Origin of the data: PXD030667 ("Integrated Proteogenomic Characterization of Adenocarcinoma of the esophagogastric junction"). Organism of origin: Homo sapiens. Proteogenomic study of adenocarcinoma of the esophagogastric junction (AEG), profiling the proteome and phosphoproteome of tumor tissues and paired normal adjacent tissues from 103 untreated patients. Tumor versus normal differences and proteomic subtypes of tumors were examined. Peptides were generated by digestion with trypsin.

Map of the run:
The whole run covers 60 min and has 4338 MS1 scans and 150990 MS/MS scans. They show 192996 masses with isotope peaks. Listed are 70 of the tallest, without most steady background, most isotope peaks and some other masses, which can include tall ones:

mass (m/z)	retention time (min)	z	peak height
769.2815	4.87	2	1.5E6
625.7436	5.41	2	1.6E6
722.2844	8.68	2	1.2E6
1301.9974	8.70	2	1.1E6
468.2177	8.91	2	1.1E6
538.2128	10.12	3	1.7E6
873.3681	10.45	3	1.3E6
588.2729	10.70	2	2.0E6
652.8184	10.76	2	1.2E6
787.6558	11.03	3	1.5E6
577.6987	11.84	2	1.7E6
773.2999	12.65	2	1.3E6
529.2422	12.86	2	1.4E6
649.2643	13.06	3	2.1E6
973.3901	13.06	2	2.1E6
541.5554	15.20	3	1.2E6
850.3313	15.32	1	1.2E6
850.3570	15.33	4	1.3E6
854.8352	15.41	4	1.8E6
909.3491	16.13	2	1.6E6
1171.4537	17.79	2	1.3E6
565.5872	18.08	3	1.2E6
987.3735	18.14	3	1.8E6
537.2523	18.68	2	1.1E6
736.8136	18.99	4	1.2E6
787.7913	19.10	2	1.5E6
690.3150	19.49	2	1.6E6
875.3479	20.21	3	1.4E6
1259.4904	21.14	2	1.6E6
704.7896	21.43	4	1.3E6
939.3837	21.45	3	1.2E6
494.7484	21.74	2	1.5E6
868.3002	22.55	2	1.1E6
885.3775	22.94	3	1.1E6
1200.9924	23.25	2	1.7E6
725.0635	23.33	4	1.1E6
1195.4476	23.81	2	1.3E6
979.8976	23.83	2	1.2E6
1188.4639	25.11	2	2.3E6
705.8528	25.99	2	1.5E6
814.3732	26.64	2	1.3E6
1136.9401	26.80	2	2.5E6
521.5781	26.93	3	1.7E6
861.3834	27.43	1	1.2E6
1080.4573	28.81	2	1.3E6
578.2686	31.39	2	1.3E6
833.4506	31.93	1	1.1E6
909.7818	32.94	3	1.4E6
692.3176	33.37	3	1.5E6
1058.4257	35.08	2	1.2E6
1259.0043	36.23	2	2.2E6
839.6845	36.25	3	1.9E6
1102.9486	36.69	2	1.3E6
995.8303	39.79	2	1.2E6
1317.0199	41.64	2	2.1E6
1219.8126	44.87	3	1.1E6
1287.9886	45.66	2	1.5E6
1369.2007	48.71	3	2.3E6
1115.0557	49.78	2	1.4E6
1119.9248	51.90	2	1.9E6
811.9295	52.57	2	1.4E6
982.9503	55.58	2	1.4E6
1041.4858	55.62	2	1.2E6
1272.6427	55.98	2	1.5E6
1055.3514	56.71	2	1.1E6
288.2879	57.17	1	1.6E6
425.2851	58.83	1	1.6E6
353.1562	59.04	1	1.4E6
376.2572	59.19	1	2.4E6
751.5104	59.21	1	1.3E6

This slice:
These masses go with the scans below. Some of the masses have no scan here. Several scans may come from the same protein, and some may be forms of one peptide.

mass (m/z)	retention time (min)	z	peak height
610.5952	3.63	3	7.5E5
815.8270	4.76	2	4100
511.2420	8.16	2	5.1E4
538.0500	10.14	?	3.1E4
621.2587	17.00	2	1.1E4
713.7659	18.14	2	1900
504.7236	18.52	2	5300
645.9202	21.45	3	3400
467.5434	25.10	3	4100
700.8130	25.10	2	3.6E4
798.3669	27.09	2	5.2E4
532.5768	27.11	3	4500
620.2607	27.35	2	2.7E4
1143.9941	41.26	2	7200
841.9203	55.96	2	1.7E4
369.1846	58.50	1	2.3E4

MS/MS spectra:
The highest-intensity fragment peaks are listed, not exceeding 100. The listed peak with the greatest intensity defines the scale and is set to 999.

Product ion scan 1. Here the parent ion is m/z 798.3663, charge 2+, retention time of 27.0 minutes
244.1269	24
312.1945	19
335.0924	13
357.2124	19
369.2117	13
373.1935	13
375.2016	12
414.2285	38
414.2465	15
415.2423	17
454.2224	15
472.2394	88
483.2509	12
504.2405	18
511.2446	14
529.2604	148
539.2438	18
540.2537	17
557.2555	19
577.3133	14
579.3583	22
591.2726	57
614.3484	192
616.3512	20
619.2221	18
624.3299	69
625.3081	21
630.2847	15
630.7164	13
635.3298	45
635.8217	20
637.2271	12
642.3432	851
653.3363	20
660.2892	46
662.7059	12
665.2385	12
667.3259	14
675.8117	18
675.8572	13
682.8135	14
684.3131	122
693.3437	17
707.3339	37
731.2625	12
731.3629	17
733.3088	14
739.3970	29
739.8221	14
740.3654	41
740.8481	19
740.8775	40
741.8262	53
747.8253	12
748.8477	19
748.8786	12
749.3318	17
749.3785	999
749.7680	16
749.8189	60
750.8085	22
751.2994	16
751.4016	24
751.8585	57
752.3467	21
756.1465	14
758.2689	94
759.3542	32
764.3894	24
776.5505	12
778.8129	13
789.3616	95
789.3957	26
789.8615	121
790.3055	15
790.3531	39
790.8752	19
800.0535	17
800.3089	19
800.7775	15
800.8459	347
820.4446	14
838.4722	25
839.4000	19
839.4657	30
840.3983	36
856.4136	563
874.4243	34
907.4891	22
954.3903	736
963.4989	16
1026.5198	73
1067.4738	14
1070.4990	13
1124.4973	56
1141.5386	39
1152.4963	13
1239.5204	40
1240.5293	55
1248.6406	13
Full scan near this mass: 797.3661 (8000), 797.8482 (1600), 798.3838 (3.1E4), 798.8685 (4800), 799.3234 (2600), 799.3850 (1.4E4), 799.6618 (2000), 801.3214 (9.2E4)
ID: LDKDGIPVS(+79.97)SEAER, confident
Protein: Endoplasmic reticulum-Golgi intermediate compartment protein 3 (ERGIC3, Q9Y282)
Matched peaks: 244.1269 -> internal DK, 357.2124 -> b(3), 375.2016 -> y(3), 472.2394 -> b(4), 504.2405 -> y(4), 511.2446 -> b(5)-H2O, 529.2604 -> b(5), 591.2726 -> y(5), 614.3484 -> a(6), 624.3299 -> b(6)-H2O, 635.3298 -> y(12)-H3PO4++, 642.3432 -> b(6), 660.2892 -> y(6)-H3PO4, 684.3131 -> y(12)++, 733.3088 -> y(13)-NH3++, 739.3970 -> b(7), 741.8262 -> y(13)++, 749.3785 -> precursor-H3PO4++, 758.2689 -> y(6), 759.3542 -> y(7)-H3PO4, 789.3616 -> precursor-H2O++, 789.8615 -> precursor-NH3++, 838.4722 -> b(8), 856.4136 -> y(8)-H3PO4, 907.4891 -> b(9)-H3PO4, 954.3903 -> y(8), 1026.5198 -> y(10)-H3PO4, 1067.4738 -> y(9), 1124.4973 -> y(10), 1141.5386 -> y(11)-H3PO4, 1239.5204 -> y(11), 1240.5293 -> y(11) 13C

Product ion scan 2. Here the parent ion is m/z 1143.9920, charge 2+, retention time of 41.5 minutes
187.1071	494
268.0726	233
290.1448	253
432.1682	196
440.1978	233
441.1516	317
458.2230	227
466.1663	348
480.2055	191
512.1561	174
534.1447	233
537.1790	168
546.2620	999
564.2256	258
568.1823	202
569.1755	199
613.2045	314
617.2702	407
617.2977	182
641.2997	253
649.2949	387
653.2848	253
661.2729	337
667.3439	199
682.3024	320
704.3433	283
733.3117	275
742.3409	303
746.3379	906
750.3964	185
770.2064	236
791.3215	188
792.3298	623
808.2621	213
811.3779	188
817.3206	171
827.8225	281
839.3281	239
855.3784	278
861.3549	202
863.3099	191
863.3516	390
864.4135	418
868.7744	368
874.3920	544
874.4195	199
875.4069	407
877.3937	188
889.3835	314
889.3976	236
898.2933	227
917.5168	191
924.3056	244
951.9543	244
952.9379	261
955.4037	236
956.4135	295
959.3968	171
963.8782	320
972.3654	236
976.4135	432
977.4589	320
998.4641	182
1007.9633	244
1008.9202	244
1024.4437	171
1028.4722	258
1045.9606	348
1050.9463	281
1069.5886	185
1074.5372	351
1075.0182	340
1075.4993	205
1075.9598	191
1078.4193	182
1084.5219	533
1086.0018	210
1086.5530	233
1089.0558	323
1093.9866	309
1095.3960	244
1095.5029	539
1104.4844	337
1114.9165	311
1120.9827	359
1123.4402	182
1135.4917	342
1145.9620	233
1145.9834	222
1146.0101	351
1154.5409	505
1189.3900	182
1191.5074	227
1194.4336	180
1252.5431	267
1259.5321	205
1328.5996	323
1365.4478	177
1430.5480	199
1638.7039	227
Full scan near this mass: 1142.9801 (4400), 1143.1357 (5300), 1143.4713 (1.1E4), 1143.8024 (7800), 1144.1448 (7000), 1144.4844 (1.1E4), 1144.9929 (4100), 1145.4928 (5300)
ID: VSVGDSSQEFS(+79.97)PIQEAQQDR, probable
Protein: AP-4 complex accessory subunit RUSC2 (RUSC2, Q8N2Y8)
Matched peaks: 187.1071 -> b(2), 290.1448 -> y(2), 432.1682 -> internal SSQE, 458.2230 -> b(5), 546.2620 -> y(4), 617.2702 -> y(10)-H2O++, 617.2977 -> y(5), 742.3409 -> b(8)-H2O, 746.3379 -> y(6), 863.3516 -> y(14)-NH3++, 874.3920 -> y(7), 889.3835 -> b(9), 1050.9463 -> y(18)++, 1084.5219 -> y(9), 1135.4917 -> precursor-NH3++

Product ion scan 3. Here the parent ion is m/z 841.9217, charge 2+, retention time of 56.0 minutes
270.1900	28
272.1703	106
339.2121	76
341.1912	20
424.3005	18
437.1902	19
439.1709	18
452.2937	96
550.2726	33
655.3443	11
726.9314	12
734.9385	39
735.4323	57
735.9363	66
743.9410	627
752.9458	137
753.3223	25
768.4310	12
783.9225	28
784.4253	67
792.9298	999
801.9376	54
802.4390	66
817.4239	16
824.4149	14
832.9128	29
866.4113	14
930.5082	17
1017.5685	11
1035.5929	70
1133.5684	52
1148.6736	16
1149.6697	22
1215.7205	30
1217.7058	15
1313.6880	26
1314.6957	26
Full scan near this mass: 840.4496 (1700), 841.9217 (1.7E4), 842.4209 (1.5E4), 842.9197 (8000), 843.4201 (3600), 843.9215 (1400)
ID: RLS(+79.97)LPGLLSQVS(+79.97)PR, confident
Protein: Alsin (ALS2, Q96Q42)
Matched peaks: 270.1900 -> b(2), 272.1703 -> y(2), 339.2121 -> b(3)-H3PO4, 341.1912 -> y(3)-H3PO4, 437.1902 -> b(3), 439.1709 -> y(3), 452.2937 -> b(4)-H3PO4, 550.2726 -> b(4), 655.3443 -> y(6)-H3PO4, 753.3223 -> y(6), 768.4310 -> y(7)-H3PO4, 792.9298 -> precursor-H3PO4++, 817.4239 -> b(7), 832.9128 -> precursor-H2O++, 866.4113 -> y(7), 930.5082 -> b(8), 1017.5685 -> b(9), 1035.5929 -> y(10)-H3PO4, 1133.5684 -> y(10), 1148.6736 -> y(11)-H3PO4, 1149.6697 -> y(11)-H3PO4 13C, 1313.6880 -> b(12)-H3PO4, 1314.6957 -> b(12)-H3PO4 13C

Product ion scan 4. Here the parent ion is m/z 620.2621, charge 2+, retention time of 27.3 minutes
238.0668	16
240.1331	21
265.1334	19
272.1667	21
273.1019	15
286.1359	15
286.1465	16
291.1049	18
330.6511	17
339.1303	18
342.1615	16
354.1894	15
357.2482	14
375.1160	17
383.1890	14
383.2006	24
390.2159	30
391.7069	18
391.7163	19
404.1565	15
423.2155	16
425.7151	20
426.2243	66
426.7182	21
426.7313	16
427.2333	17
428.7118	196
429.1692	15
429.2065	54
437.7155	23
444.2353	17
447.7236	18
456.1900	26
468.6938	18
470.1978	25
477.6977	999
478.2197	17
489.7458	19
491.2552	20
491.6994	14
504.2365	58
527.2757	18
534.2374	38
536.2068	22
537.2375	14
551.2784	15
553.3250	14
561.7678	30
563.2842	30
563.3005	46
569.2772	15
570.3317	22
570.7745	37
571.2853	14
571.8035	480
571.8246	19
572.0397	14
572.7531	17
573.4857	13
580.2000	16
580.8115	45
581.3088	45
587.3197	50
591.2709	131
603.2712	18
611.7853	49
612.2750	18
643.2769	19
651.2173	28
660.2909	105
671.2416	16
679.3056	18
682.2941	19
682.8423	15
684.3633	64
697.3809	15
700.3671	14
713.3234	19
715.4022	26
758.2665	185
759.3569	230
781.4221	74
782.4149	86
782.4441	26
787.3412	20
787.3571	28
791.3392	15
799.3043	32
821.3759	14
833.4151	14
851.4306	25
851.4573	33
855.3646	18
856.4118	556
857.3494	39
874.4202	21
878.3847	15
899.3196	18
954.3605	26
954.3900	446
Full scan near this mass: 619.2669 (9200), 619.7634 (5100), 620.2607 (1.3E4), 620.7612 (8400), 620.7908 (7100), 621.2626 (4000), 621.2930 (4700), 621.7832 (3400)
Against scan 1, this peptide measures about 356.21 Da lighter. Shared peaks include scan 1's y(4), y(5), y(6) and y(8). Shifted by that mass: scan 1's b(6) to 286.1359 (b(3) here), b(7) to 383.1890 (b(4) here).
ID: DGIPVS(+79.97)SEAER, probable
Protein: Endoplasmic reticulum-Golgi intermediate compartment protein 3 (ERGIC3, Q9Y282)
Matched peaks: 286.1359 -> b(3), 286.1465 -> y(2)-H2O, 330.6511 -> y(6)-H3PO4++, 383.1890 -> b(4), 428.7118 -> y(8)-H3PO4++, 429.1692 -> y(7)++, 468.6938 -> y(8)-H2O++, 477.6977 -> y(8)++, 504.2365 -> y(4), 534.2374 -> y(9)++, 551.2784 -> b(6)-H3PO4, 580.2000 -> internal PVS(+79.97)SE, 591.2709 -> y(5), 660.2909 -> y(6)-H3PO4, 758.2665 -> y(6), 759.3569 -> y(7)-H3PO4, 856.4118 -> y(8)-H3PO4, 954.3900 -> y(8)

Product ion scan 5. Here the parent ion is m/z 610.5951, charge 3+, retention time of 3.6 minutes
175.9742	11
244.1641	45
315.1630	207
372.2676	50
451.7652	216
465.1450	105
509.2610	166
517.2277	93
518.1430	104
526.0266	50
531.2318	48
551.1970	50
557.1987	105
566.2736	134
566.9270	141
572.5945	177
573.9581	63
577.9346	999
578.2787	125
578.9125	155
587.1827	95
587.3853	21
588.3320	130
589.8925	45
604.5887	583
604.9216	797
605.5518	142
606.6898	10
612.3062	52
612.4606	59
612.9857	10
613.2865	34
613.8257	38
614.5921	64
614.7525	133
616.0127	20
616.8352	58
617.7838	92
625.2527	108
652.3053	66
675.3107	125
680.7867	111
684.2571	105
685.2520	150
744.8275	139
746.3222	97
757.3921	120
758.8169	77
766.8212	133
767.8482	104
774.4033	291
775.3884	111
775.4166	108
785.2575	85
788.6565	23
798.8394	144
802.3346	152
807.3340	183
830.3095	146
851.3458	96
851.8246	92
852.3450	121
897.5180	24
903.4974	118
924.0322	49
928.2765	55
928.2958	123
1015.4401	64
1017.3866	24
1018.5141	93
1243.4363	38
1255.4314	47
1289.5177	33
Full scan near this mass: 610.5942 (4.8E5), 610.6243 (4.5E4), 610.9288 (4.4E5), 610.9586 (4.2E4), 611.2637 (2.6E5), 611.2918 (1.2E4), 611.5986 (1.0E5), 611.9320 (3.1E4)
ID: KADSDS(+79.97)EDKGEESKPK, likely / KADS(+79.97)DSEDKGEESKPK, unlikely
These differ only in where the modification sits.
Protein: Chromobox protein homolog 1 (CBX1, P83916)
Matched peaks (top candidate): 244.1641 -> y(2), 315.1630 -> b(3), 372.2676 -> y(3), 509.2610 -> y(9)++, 517.2277 -> b(5), 557.1987 -> b(10)++, 577.9346 -> precursor-H3PO4+++, 588.3320 -> y(5), 604.5887 -> precursor-H2O+++, 604.9216 -> precursor-NH3+++, 680.7867 -> b(13)-H3PO4++, 744.8275 -> b(14)-H3PO4++, 774.4033 -> y(7), 830.3095 -> b(8)-H3PO4, 851.3458 -> y(15)++, 928.2958 -> b(8), 1015.4401 -> b(10)-H3PO4

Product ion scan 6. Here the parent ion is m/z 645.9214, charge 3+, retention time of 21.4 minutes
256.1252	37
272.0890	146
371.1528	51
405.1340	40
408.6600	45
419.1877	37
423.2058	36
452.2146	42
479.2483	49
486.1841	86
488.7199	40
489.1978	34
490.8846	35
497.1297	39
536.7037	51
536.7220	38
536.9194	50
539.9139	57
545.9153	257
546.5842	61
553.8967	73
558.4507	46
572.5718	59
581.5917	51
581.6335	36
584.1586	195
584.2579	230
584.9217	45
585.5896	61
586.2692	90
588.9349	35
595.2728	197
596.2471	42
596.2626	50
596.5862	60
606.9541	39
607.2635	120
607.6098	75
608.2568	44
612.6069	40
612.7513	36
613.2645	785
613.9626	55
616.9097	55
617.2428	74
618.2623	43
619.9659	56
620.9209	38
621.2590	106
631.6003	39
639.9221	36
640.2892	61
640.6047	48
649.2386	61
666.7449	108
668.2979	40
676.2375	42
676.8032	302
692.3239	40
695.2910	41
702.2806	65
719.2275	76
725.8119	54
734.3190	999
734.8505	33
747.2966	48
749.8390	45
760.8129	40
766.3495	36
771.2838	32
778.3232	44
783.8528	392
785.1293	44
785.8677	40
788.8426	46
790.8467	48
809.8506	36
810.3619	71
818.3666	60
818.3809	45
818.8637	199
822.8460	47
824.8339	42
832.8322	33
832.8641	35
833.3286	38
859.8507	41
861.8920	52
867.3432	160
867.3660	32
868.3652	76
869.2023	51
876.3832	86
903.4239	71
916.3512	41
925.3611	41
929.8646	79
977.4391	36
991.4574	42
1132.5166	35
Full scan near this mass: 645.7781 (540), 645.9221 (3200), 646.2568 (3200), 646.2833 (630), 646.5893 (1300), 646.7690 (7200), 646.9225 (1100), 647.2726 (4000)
ID: SDS(+79.97)VDYGQTHYYHQR, probable / S(+79.97)DSVDYGQTHYYHQR, unlikely
These differ only in where the modification sits.
Protein: Protein Smaug homolog 1 (SAMD4A, Q9UPU9)
Matched peaks (top candidate): 272.0890 -> b(3)-H3PO4, 371.1528 -> b(4)-H3PO4, 423.2058 -> y(3)-NH3, 452.2146 -> y(6)++, 486.1841 -> b(5)-H3PO4, 536.7220 -> b(10)-H3PO4++, 584.1586 -> b(5), 586.2692 -> y(4)-NH3, 595.2728 -> y(9)++, 613.2645 -> precursor-H3PO4+++, 616.9097 -> y(14)+++, 617.2428 -> y(14)+++ 13C, 618.2623 -> b(11)-H3PO4++, 639.9221 -> precursor-H2O+++, 649.2386 -> b(6)-H3PO4, 668.2979 -> y(10)-NH3++, 676.8032 -> y(10)++, 725.8119 -> y(11)-NH3++, 734.3190 -> y(11)++, 766.3495 -> y(5), 783.8528 -> y(12)++, 818.3666 -> y(13)-H3PO4++, 867.3660 -> y(13)++, 903.4239 -> y(6), 916.3512 -> y(14)-NH3++, 1132.5166 -> y(8)

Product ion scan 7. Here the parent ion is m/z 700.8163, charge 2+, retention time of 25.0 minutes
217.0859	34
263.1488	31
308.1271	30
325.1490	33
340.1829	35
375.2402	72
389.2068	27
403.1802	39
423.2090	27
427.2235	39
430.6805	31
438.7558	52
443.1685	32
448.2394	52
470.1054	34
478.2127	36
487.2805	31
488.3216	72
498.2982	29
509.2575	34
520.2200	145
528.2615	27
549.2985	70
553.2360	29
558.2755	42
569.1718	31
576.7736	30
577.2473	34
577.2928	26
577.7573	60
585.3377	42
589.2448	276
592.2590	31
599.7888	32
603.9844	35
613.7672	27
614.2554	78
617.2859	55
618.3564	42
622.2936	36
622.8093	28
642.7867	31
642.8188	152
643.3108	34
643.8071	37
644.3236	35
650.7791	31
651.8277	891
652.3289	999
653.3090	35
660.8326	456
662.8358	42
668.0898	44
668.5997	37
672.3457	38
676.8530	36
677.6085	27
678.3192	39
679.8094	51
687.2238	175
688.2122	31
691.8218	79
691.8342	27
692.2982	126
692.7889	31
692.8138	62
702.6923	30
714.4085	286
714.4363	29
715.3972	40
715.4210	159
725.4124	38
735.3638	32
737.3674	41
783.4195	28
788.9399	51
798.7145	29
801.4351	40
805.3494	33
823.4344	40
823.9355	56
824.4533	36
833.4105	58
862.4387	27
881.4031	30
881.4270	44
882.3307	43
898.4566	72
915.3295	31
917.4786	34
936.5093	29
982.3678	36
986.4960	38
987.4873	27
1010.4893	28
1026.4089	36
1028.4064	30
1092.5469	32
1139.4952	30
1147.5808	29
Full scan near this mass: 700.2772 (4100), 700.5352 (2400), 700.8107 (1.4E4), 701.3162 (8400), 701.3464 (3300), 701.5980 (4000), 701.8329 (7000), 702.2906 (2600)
ID: (-17.03)-QHRDS(+79.97)PEILSR, confident
Protein: Alsin (ALS2, Q96Q42)
Matched peaks: 375.2402 -> y(3), 488.3216 -> y(4), 520.2200 -> b(4), 576.7736 -> y(9)++, 589.2448 -> b(5)-H3PO4, 613.7672 -> b(10)++, 651.8277 -> precursor-H3PO4++, 652.3289 -> precursor-H3PO4++ 13C, 687.2238 -> b(5), 691.8218 -> precursor-H2O++, 692.2982 -> precursor-NH3++, 714.4085 -> y(6), 881.4031 -> y(7), 898.4566 -> y(8)-H3PO4, 1026.4089 -> b(8), 1139.4952 -> b(9)

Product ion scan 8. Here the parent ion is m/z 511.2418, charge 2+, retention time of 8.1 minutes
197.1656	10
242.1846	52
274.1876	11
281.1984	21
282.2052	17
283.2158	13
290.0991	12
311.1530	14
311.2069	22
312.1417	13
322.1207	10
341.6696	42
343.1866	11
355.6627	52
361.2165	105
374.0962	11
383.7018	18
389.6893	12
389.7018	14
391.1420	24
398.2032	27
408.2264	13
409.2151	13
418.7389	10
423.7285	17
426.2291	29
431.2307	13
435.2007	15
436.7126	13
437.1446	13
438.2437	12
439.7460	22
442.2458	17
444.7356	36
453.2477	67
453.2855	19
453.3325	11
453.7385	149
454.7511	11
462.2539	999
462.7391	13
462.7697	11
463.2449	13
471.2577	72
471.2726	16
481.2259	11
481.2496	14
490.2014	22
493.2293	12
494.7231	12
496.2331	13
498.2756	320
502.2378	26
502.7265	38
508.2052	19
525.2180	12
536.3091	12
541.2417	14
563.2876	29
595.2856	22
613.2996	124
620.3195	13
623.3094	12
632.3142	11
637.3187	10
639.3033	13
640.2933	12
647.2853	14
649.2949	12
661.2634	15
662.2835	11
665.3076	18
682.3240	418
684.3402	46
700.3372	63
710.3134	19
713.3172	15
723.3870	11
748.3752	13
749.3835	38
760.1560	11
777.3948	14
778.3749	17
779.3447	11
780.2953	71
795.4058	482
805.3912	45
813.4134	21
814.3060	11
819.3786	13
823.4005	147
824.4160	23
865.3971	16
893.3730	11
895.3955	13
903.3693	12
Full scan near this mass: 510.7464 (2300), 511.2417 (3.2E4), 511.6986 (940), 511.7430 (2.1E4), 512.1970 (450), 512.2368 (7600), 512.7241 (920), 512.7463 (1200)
ID: KLS(+79.97)DHSVR, confident
Protein: Alsin (ALS2, Q96Q42)
Matched peaks: 242.1846 -> b(2), 274.1876 -> y(2), 311.2069 -> b(3)-H3PO4, 341.6696 -> y(6)-H3PO4++, 361.2165 -> y(3), 398.2032 -> y(7)-H3PO4++, 426.2291 -> b(4)-H3PO4, 462.2539 -> precursor-H3PO4++, 481.2496 -> y(4)-NH3, 498.2756 -> y(4), 502.2378 -> precursor-H2O++, 502.7265 -> precursor-NH3++, 563.2876 -> b(5)-H3PO4, 595.2856 -> y(5)-H2O, 613.2996 -> y(5), 661.2634 -> b(5), 682.3240 -> y(6)-H3PO4, 749.3835 -> b(7)-H3PO4, 780.2953 -> y(6), 795.4058 -> y(7)-H3PO4, 893.3730 -> y(7)

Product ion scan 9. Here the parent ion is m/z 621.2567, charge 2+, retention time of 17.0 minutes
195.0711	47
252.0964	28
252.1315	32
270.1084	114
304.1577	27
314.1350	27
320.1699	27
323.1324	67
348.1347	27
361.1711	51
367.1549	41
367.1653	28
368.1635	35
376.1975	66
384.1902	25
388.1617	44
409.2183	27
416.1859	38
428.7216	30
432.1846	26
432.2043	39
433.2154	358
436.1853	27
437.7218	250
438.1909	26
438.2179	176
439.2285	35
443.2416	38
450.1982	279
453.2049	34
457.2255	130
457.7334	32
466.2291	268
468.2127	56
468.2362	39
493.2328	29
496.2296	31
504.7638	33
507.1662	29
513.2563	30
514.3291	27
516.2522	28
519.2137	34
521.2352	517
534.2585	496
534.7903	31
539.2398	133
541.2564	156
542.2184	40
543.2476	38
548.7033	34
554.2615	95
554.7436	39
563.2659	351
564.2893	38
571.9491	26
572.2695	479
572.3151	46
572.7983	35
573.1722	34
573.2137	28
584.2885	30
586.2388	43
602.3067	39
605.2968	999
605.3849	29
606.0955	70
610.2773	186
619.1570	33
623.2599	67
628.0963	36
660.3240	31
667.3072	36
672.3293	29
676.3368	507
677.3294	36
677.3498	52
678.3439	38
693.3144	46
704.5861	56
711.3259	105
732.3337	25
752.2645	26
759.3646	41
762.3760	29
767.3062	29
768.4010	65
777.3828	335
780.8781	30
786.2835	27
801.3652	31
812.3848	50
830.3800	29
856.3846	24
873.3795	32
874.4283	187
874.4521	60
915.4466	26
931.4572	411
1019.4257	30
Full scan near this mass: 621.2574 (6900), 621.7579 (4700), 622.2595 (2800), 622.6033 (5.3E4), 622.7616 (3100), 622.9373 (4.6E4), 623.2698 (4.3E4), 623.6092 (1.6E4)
ID: (+42.01)-S(+79.97)TGPTAATGSNR, likely / (+42.01)-ST(+79.97)GPTAATGSNR, unlikely
These differ only in where the modification sits.
Protein: Vesicle-associated membrane protein 3 (VAMP3, Q15836)
Matched peaks (top candidate): 270.1084 -> b(3)-H3PO4, 367.1653 -> b(4)-H3PO4, 376.1975 -> y(3), 416.1859 -> y(4)-NH3, 428.7216 -> y(9)-H2O++, 433.2154 -> y(4), 437.7218 -> y(9)++, 457.2255 -> y(10)-H2O++, 466.2291 -> y(10)++, 468.2127 -> b(5)-H3PO4, 516.2522 -> y(5)-H2O, 534.2585 -> y(5), 539.2398 -> b(6)-H3PO4, 572.2695 -> precursor-H3PO4++, 605.2968 -> y(6), 610.2773 -> b(7)-H3PO4, 676.3368 -> y(7), 711.3259 -> b(8)-H3PO4, 759.3646 -> y(8)-H2O, 777.3828 -> y(8), 874.4283 -> y(9), 931.4572 -> y(10)

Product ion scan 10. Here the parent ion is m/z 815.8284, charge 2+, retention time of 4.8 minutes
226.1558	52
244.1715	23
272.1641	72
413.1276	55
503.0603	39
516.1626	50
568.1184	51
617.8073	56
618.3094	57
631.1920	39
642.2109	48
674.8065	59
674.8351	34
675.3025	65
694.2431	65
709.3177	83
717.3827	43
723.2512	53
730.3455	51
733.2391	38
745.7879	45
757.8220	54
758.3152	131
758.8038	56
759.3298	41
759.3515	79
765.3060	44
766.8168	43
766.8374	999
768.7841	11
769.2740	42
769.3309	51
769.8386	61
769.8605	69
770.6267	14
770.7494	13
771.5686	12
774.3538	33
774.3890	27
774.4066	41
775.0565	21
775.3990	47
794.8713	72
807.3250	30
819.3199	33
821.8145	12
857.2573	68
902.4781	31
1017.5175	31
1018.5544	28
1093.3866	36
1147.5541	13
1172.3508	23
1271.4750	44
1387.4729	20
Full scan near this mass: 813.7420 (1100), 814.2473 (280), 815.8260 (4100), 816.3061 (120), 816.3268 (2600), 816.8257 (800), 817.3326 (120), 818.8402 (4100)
ID: DS(+79.97)DSEDKGEESKPK, probable / DSDS(+79.97)EDKGEESKPK, unlikely
These differ only in where the modification sits.
Protein: Chromobox protein homolog 1 (CBX1, P83916)
Matched peaks (top candidate): 226.1558 -> y(2)-H2O, 516.1626 -> b(5)-H3PO4, 631.1920 -> b(6)-H3PO4, 674.8065 -> y(12)++, 675.3025 -> y(12)++ 13C, 694.2431 -> b(12)++, 709.3177 -> y(13)-H3PO4++, 717.3827 -> y(6), 758.3152 -> y(13)++, 766.8374 -> precursor-H3PO4++, 774.4066 -> y(7), 807.3250 -> precursor-NH3++, 857.2573 -> b(7), 902.4781 -> y(8), 1017.5175 -> y(9), 1172.3508 -> b(10), 1387.4729 -> b(12)

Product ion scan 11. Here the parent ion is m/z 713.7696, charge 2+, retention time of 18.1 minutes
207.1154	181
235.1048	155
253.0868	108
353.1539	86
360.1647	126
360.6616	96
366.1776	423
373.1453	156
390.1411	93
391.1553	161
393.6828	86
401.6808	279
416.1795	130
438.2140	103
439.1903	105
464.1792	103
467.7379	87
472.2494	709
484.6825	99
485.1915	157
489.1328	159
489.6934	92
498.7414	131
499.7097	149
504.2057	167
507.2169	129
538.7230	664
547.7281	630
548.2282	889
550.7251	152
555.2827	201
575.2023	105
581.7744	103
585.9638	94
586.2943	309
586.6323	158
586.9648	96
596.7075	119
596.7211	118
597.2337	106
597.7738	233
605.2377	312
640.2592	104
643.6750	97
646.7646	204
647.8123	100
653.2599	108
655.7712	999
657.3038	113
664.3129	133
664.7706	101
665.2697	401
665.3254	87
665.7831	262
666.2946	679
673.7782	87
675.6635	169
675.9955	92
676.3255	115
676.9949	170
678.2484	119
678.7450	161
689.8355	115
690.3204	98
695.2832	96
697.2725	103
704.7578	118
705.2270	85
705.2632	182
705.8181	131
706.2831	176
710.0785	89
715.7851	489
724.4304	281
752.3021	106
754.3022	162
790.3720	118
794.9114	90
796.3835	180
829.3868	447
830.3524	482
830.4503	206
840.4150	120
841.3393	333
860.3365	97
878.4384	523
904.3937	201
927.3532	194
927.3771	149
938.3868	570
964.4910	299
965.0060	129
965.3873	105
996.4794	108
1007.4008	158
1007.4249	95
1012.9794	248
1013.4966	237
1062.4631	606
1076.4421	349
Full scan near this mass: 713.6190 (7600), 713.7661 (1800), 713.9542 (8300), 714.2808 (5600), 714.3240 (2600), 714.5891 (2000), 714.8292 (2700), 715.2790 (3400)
ID: AYSS(+79.97)PSTT(+79.97)PEAR, probable
Protein: Protein Smaug homolog 1 (SAMD4A, Q9UPU9)
Matched peaks: 207.1154 -> a(2), 235.1048 -> b(2), 391.1553 -> b(4)-H3PO4, 472.2494 -> y(4), 489.1328 -> b(4), 504.2057 -> y(9)-H3PO4++, 547.7281 -> y(10)-H3PO4++, 555.2827 -> y(5)-H3PO4, 596.7211 -> y(10)++, 653.2599 -> y(5), 664.7706 -> precursor-H3PO4++, 678.2484 -> y(11)++, 678.7450 -> y(11)++ 13C, 704.7578 -> precursor-H2O++, 705.2632 -> precursor-NH3++, 754.3022 -> y(6), 840.4150 -> y(8)-H3PO4, 841.3393 -> y(7), 938.3868 -> y(8), 1007.4249 -> y(9)-H3PO4

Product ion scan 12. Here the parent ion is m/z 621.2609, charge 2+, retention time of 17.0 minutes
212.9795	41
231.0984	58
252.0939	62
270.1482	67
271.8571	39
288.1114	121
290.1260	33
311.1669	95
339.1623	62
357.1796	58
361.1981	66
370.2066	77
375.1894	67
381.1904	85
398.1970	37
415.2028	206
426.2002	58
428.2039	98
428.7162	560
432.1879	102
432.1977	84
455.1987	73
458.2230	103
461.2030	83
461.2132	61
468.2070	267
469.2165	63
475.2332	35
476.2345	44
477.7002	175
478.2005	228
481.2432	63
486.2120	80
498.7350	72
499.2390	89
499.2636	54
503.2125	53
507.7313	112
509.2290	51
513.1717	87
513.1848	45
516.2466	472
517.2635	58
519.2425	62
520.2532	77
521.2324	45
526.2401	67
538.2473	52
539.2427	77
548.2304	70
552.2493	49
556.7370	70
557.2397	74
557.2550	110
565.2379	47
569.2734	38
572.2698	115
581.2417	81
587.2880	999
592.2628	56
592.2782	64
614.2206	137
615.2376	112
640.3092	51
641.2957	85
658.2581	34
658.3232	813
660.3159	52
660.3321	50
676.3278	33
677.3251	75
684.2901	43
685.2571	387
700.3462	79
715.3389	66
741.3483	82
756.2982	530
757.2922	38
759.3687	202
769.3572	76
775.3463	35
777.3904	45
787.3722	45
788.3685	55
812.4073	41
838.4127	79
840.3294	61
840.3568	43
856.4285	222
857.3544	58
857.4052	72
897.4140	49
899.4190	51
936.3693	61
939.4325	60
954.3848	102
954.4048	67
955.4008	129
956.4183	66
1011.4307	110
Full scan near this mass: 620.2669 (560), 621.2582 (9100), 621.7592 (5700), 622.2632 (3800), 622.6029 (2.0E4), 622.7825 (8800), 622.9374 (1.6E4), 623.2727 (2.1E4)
ID: (+42.01)-STGPTAATGS(+79.97)NR, confident
Protein: Vesicle-associated membrane protein 3 (VAMP3, Q15836)
Matched peaks: 231.0984 -> b(2), 415.2028 -> y(4)-H3PO4, 428.7162 -> y(9)-H3PO4++, 458.2230 -> a(5), 468.2070 -> b(5)-H2O, 477.7002 -> y(9)++, 486.2120 -> b(5), 513.1848 -> y(4), 516.2466 -> y(5)-H3PO4, 539.2427 -> b(6)-H2O, 548.2304 -> y(11)-NH3++, 556.7370 -> y(11)++, 557.2397 -> y(11)++ 13C, 557.2550 -> b(6), 572.2698 -> precursor-H3PO4++, 587.2880 -> y(6)-H3PO4, 614.2206 -> y(5), 658.3232 -> y(7)-H3PO4, 685.2571 -> y(6), 756.2982 -> y(7), 759.3687 -> y(8)-H3PO4, 840.3294 -> y(8)-NH3, 856.4285 -> y(9)-H3PO4, 857.3544 -> y(8), 954.4048 -> y(9), 1011.4307 -> y(10)

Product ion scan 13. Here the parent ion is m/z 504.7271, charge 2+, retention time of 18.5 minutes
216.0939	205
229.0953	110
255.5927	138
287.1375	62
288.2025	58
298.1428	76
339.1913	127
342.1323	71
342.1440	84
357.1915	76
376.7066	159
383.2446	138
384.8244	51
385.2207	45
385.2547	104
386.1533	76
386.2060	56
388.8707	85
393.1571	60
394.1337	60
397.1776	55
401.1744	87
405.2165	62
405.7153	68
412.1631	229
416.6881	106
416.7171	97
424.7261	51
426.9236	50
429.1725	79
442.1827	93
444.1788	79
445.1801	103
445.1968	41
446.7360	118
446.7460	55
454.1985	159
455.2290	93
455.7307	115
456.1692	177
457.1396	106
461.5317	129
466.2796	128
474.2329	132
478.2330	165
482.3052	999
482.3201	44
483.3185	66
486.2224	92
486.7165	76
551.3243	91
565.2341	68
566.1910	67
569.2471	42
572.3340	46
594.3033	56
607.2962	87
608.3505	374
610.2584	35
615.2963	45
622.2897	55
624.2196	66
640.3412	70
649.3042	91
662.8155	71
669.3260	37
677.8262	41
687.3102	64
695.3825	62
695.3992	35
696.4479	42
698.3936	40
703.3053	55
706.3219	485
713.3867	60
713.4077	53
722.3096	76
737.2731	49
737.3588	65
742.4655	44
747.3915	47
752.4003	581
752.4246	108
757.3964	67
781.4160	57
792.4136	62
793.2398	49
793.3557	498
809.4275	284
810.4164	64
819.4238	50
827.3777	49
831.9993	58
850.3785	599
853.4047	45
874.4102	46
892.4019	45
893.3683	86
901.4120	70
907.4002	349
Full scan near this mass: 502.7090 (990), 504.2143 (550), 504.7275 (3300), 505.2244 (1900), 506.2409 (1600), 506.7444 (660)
ID: TGGSGS(+79.97)PPLR, confident
Protein: AP-4 complex accessory subunit RUSC2 (RUSC2, Q8N2Y8)
Matched peaks: 216.0939 -> b(3), 288.2025 -> y(2), 342.1440 -> b(5)-H2O, 376.7066 -> y(8)-H3PO4++, 385.2547 -> y(3), 397.1776 -> y(7)++, 405.2165 -> y(9)-H3PO4++, 416.6881 -> y(8)-H2O++, 429.1725 -> b(6)-H3PO4, 445.1968 -> y(9)-H2O++, 454.1985 -> y(9)++, 455.7307 -> precursor-H3PO4++, 482.3052 -> y(4), 551.3243 -> y(5)-H3PO4, 608.3505 -> y(6)-H3PO4, 649.3042 -> y(5), 695.3825 -> y(7)-H3PO4, 706.3219 -> y(6), 752.4003 -> y(8)-H3PO4, 793.3557 -> y(7), 809.4275 -> y(9)-H3PO4, 850.3785 -> y(8), 907.4002 -> y(9)

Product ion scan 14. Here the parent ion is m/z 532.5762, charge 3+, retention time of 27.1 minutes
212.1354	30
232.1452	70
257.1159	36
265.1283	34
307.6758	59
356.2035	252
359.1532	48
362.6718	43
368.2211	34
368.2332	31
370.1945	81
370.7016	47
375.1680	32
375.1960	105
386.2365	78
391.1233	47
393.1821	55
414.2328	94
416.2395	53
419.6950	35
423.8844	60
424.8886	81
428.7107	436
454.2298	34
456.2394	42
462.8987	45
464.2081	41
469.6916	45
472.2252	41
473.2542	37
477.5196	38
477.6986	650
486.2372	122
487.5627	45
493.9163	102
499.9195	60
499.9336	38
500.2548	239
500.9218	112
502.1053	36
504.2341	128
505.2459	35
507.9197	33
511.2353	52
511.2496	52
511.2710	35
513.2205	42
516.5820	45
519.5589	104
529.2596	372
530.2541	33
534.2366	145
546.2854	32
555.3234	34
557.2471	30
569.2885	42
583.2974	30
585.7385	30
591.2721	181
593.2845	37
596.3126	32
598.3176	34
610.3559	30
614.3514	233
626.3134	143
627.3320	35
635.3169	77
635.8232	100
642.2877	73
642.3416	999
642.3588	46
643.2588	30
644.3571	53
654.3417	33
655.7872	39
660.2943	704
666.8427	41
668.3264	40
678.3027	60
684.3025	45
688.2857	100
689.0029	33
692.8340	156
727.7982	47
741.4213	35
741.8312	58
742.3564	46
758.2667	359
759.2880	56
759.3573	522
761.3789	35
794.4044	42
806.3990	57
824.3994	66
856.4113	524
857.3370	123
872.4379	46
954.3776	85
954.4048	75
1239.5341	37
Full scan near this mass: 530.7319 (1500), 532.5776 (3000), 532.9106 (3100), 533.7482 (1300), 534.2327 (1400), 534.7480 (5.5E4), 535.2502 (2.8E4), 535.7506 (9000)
The same neutral mass as scan 1, at another charge and at about the same time. Shared peaks include that scan's y(3), y(4), y(5), y(6), y(8), y(11), y(12)++ and y(13)++.
ID: LDKDGIPVS(+79.97)SEAER, confident
Protein: Endoplasmic reticulum-Golgi intermediate compartment protein 3 (ERGIC3, Q9Y282)
Matched peaks: 359.1532 -> internal DKD, 375.1960 -> y(3), 414.2328 -> internal KDGI, 428.7107 -> y(8)-H3PO4++, 454.2298 -> b(4)-H2O, 477.6986 -> y(8)++, 486.2372 -> y(4)-H2O, 499.9195 -> precursor-H3PO4+++, 504.2341 -> y(4), 511.2496 -> b(5)-H2O, 529.2596 -> b(5), 534.2366 -> y(9)++, 591.2721 -> y(5), 614.3514 -> a(6), 635.3169 -> y(12)-H3PO4++, 635.8232 -> y(12)-H3PO4++ 13C, 642.3416 -> b(6), 660.2943 -> y(6)-H3PO4, 684.3025 -> y(12)++, 692.8340 -> y(13)-H3PO4++, 741.8312 -> y(13)++, 758.2667 -> y(6), 759.3573 -> y(7)-H3PO4, 856.4113 -> y(8)-H3PO4, 857.3370 -> y(7), 954.4048 -> y(8), 1239.5341 -> y(11)

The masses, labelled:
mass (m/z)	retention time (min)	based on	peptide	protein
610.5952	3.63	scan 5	KADSDS(+79.97)EDKGEESKPK (site uncertain)	CBX1
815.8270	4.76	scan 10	DS(+79.97)DSEDKGEESKPK (site uncertain)	CBX1
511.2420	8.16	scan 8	KLS(+79.97)DHSVR	ALS2
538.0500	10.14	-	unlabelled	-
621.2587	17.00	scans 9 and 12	(+42.01)-STGPTAATGS(+79.97)NR	VAMP3
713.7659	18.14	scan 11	AYSS(+79.97)PSTT(+79.97)PEAR	SAMD4A
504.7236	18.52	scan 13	TGGSGS(+79.97)PPLR	RUSC2
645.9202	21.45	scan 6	SDS(+79.97)VDYGQTHYYHQR (site uncertain)	SAMD4A
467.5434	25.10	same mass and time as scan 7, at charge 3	(-17.03)-QHRDS(+79.97)PEILSR	ALS2
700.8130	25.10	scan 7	(-17.03)-QHRDS(+79.97)PEILSR	ALS2
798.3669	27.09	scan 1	LDKDGIPVS(+79.97)SEAER	ERGIC3
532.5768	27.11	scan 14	LDKDGIPVS(+79.97)SEAER	ERGIC3
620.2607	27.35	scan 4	DGIPVS(+79.97)SEAER	ERGIC3
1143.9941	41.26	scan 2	VSVGDSSQEFS(+79.97)PIQEAQQDR	RUSC2
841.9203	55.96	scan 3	RLS(+79.97)LPGLLSQVS(+79.97)PR	ALS2
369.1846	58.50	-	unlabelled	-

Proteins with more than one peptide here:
- Scans 1, 4 and 14: 2 peptides of Endoplasmic reticulum-Golgi intermediate compartment protein 3 (ERGIC3, Q9Y282). These scans cover residues 108-121 of its 383 residues.
- Scans 2 and 13: 2 peptides of AP-4 complex accessory subunit RUSC2 (RUSC2, Q8N2Y8). These scans cover residues 554-583 of its 1516 residues.
- Scans 3, 7 and 8: 3 peptides of Alsin (ALS2, Q96Q42). These scans cover residues 351-358, 481-494 and 1331-1341 of its 1657 residues.
- Scans 5 and 10: 2 peptides of Chromobox protein homolog 1 (CBX1, P83916). These scans cover residues 86-101 of its 185 residues.
- Scans 6 and 11: 2 peptides of Protein Smaug homolog 1 (SAMD4A, Q9UPU9). These scans cover residues 166-180 and 417-428 of its 718 residues.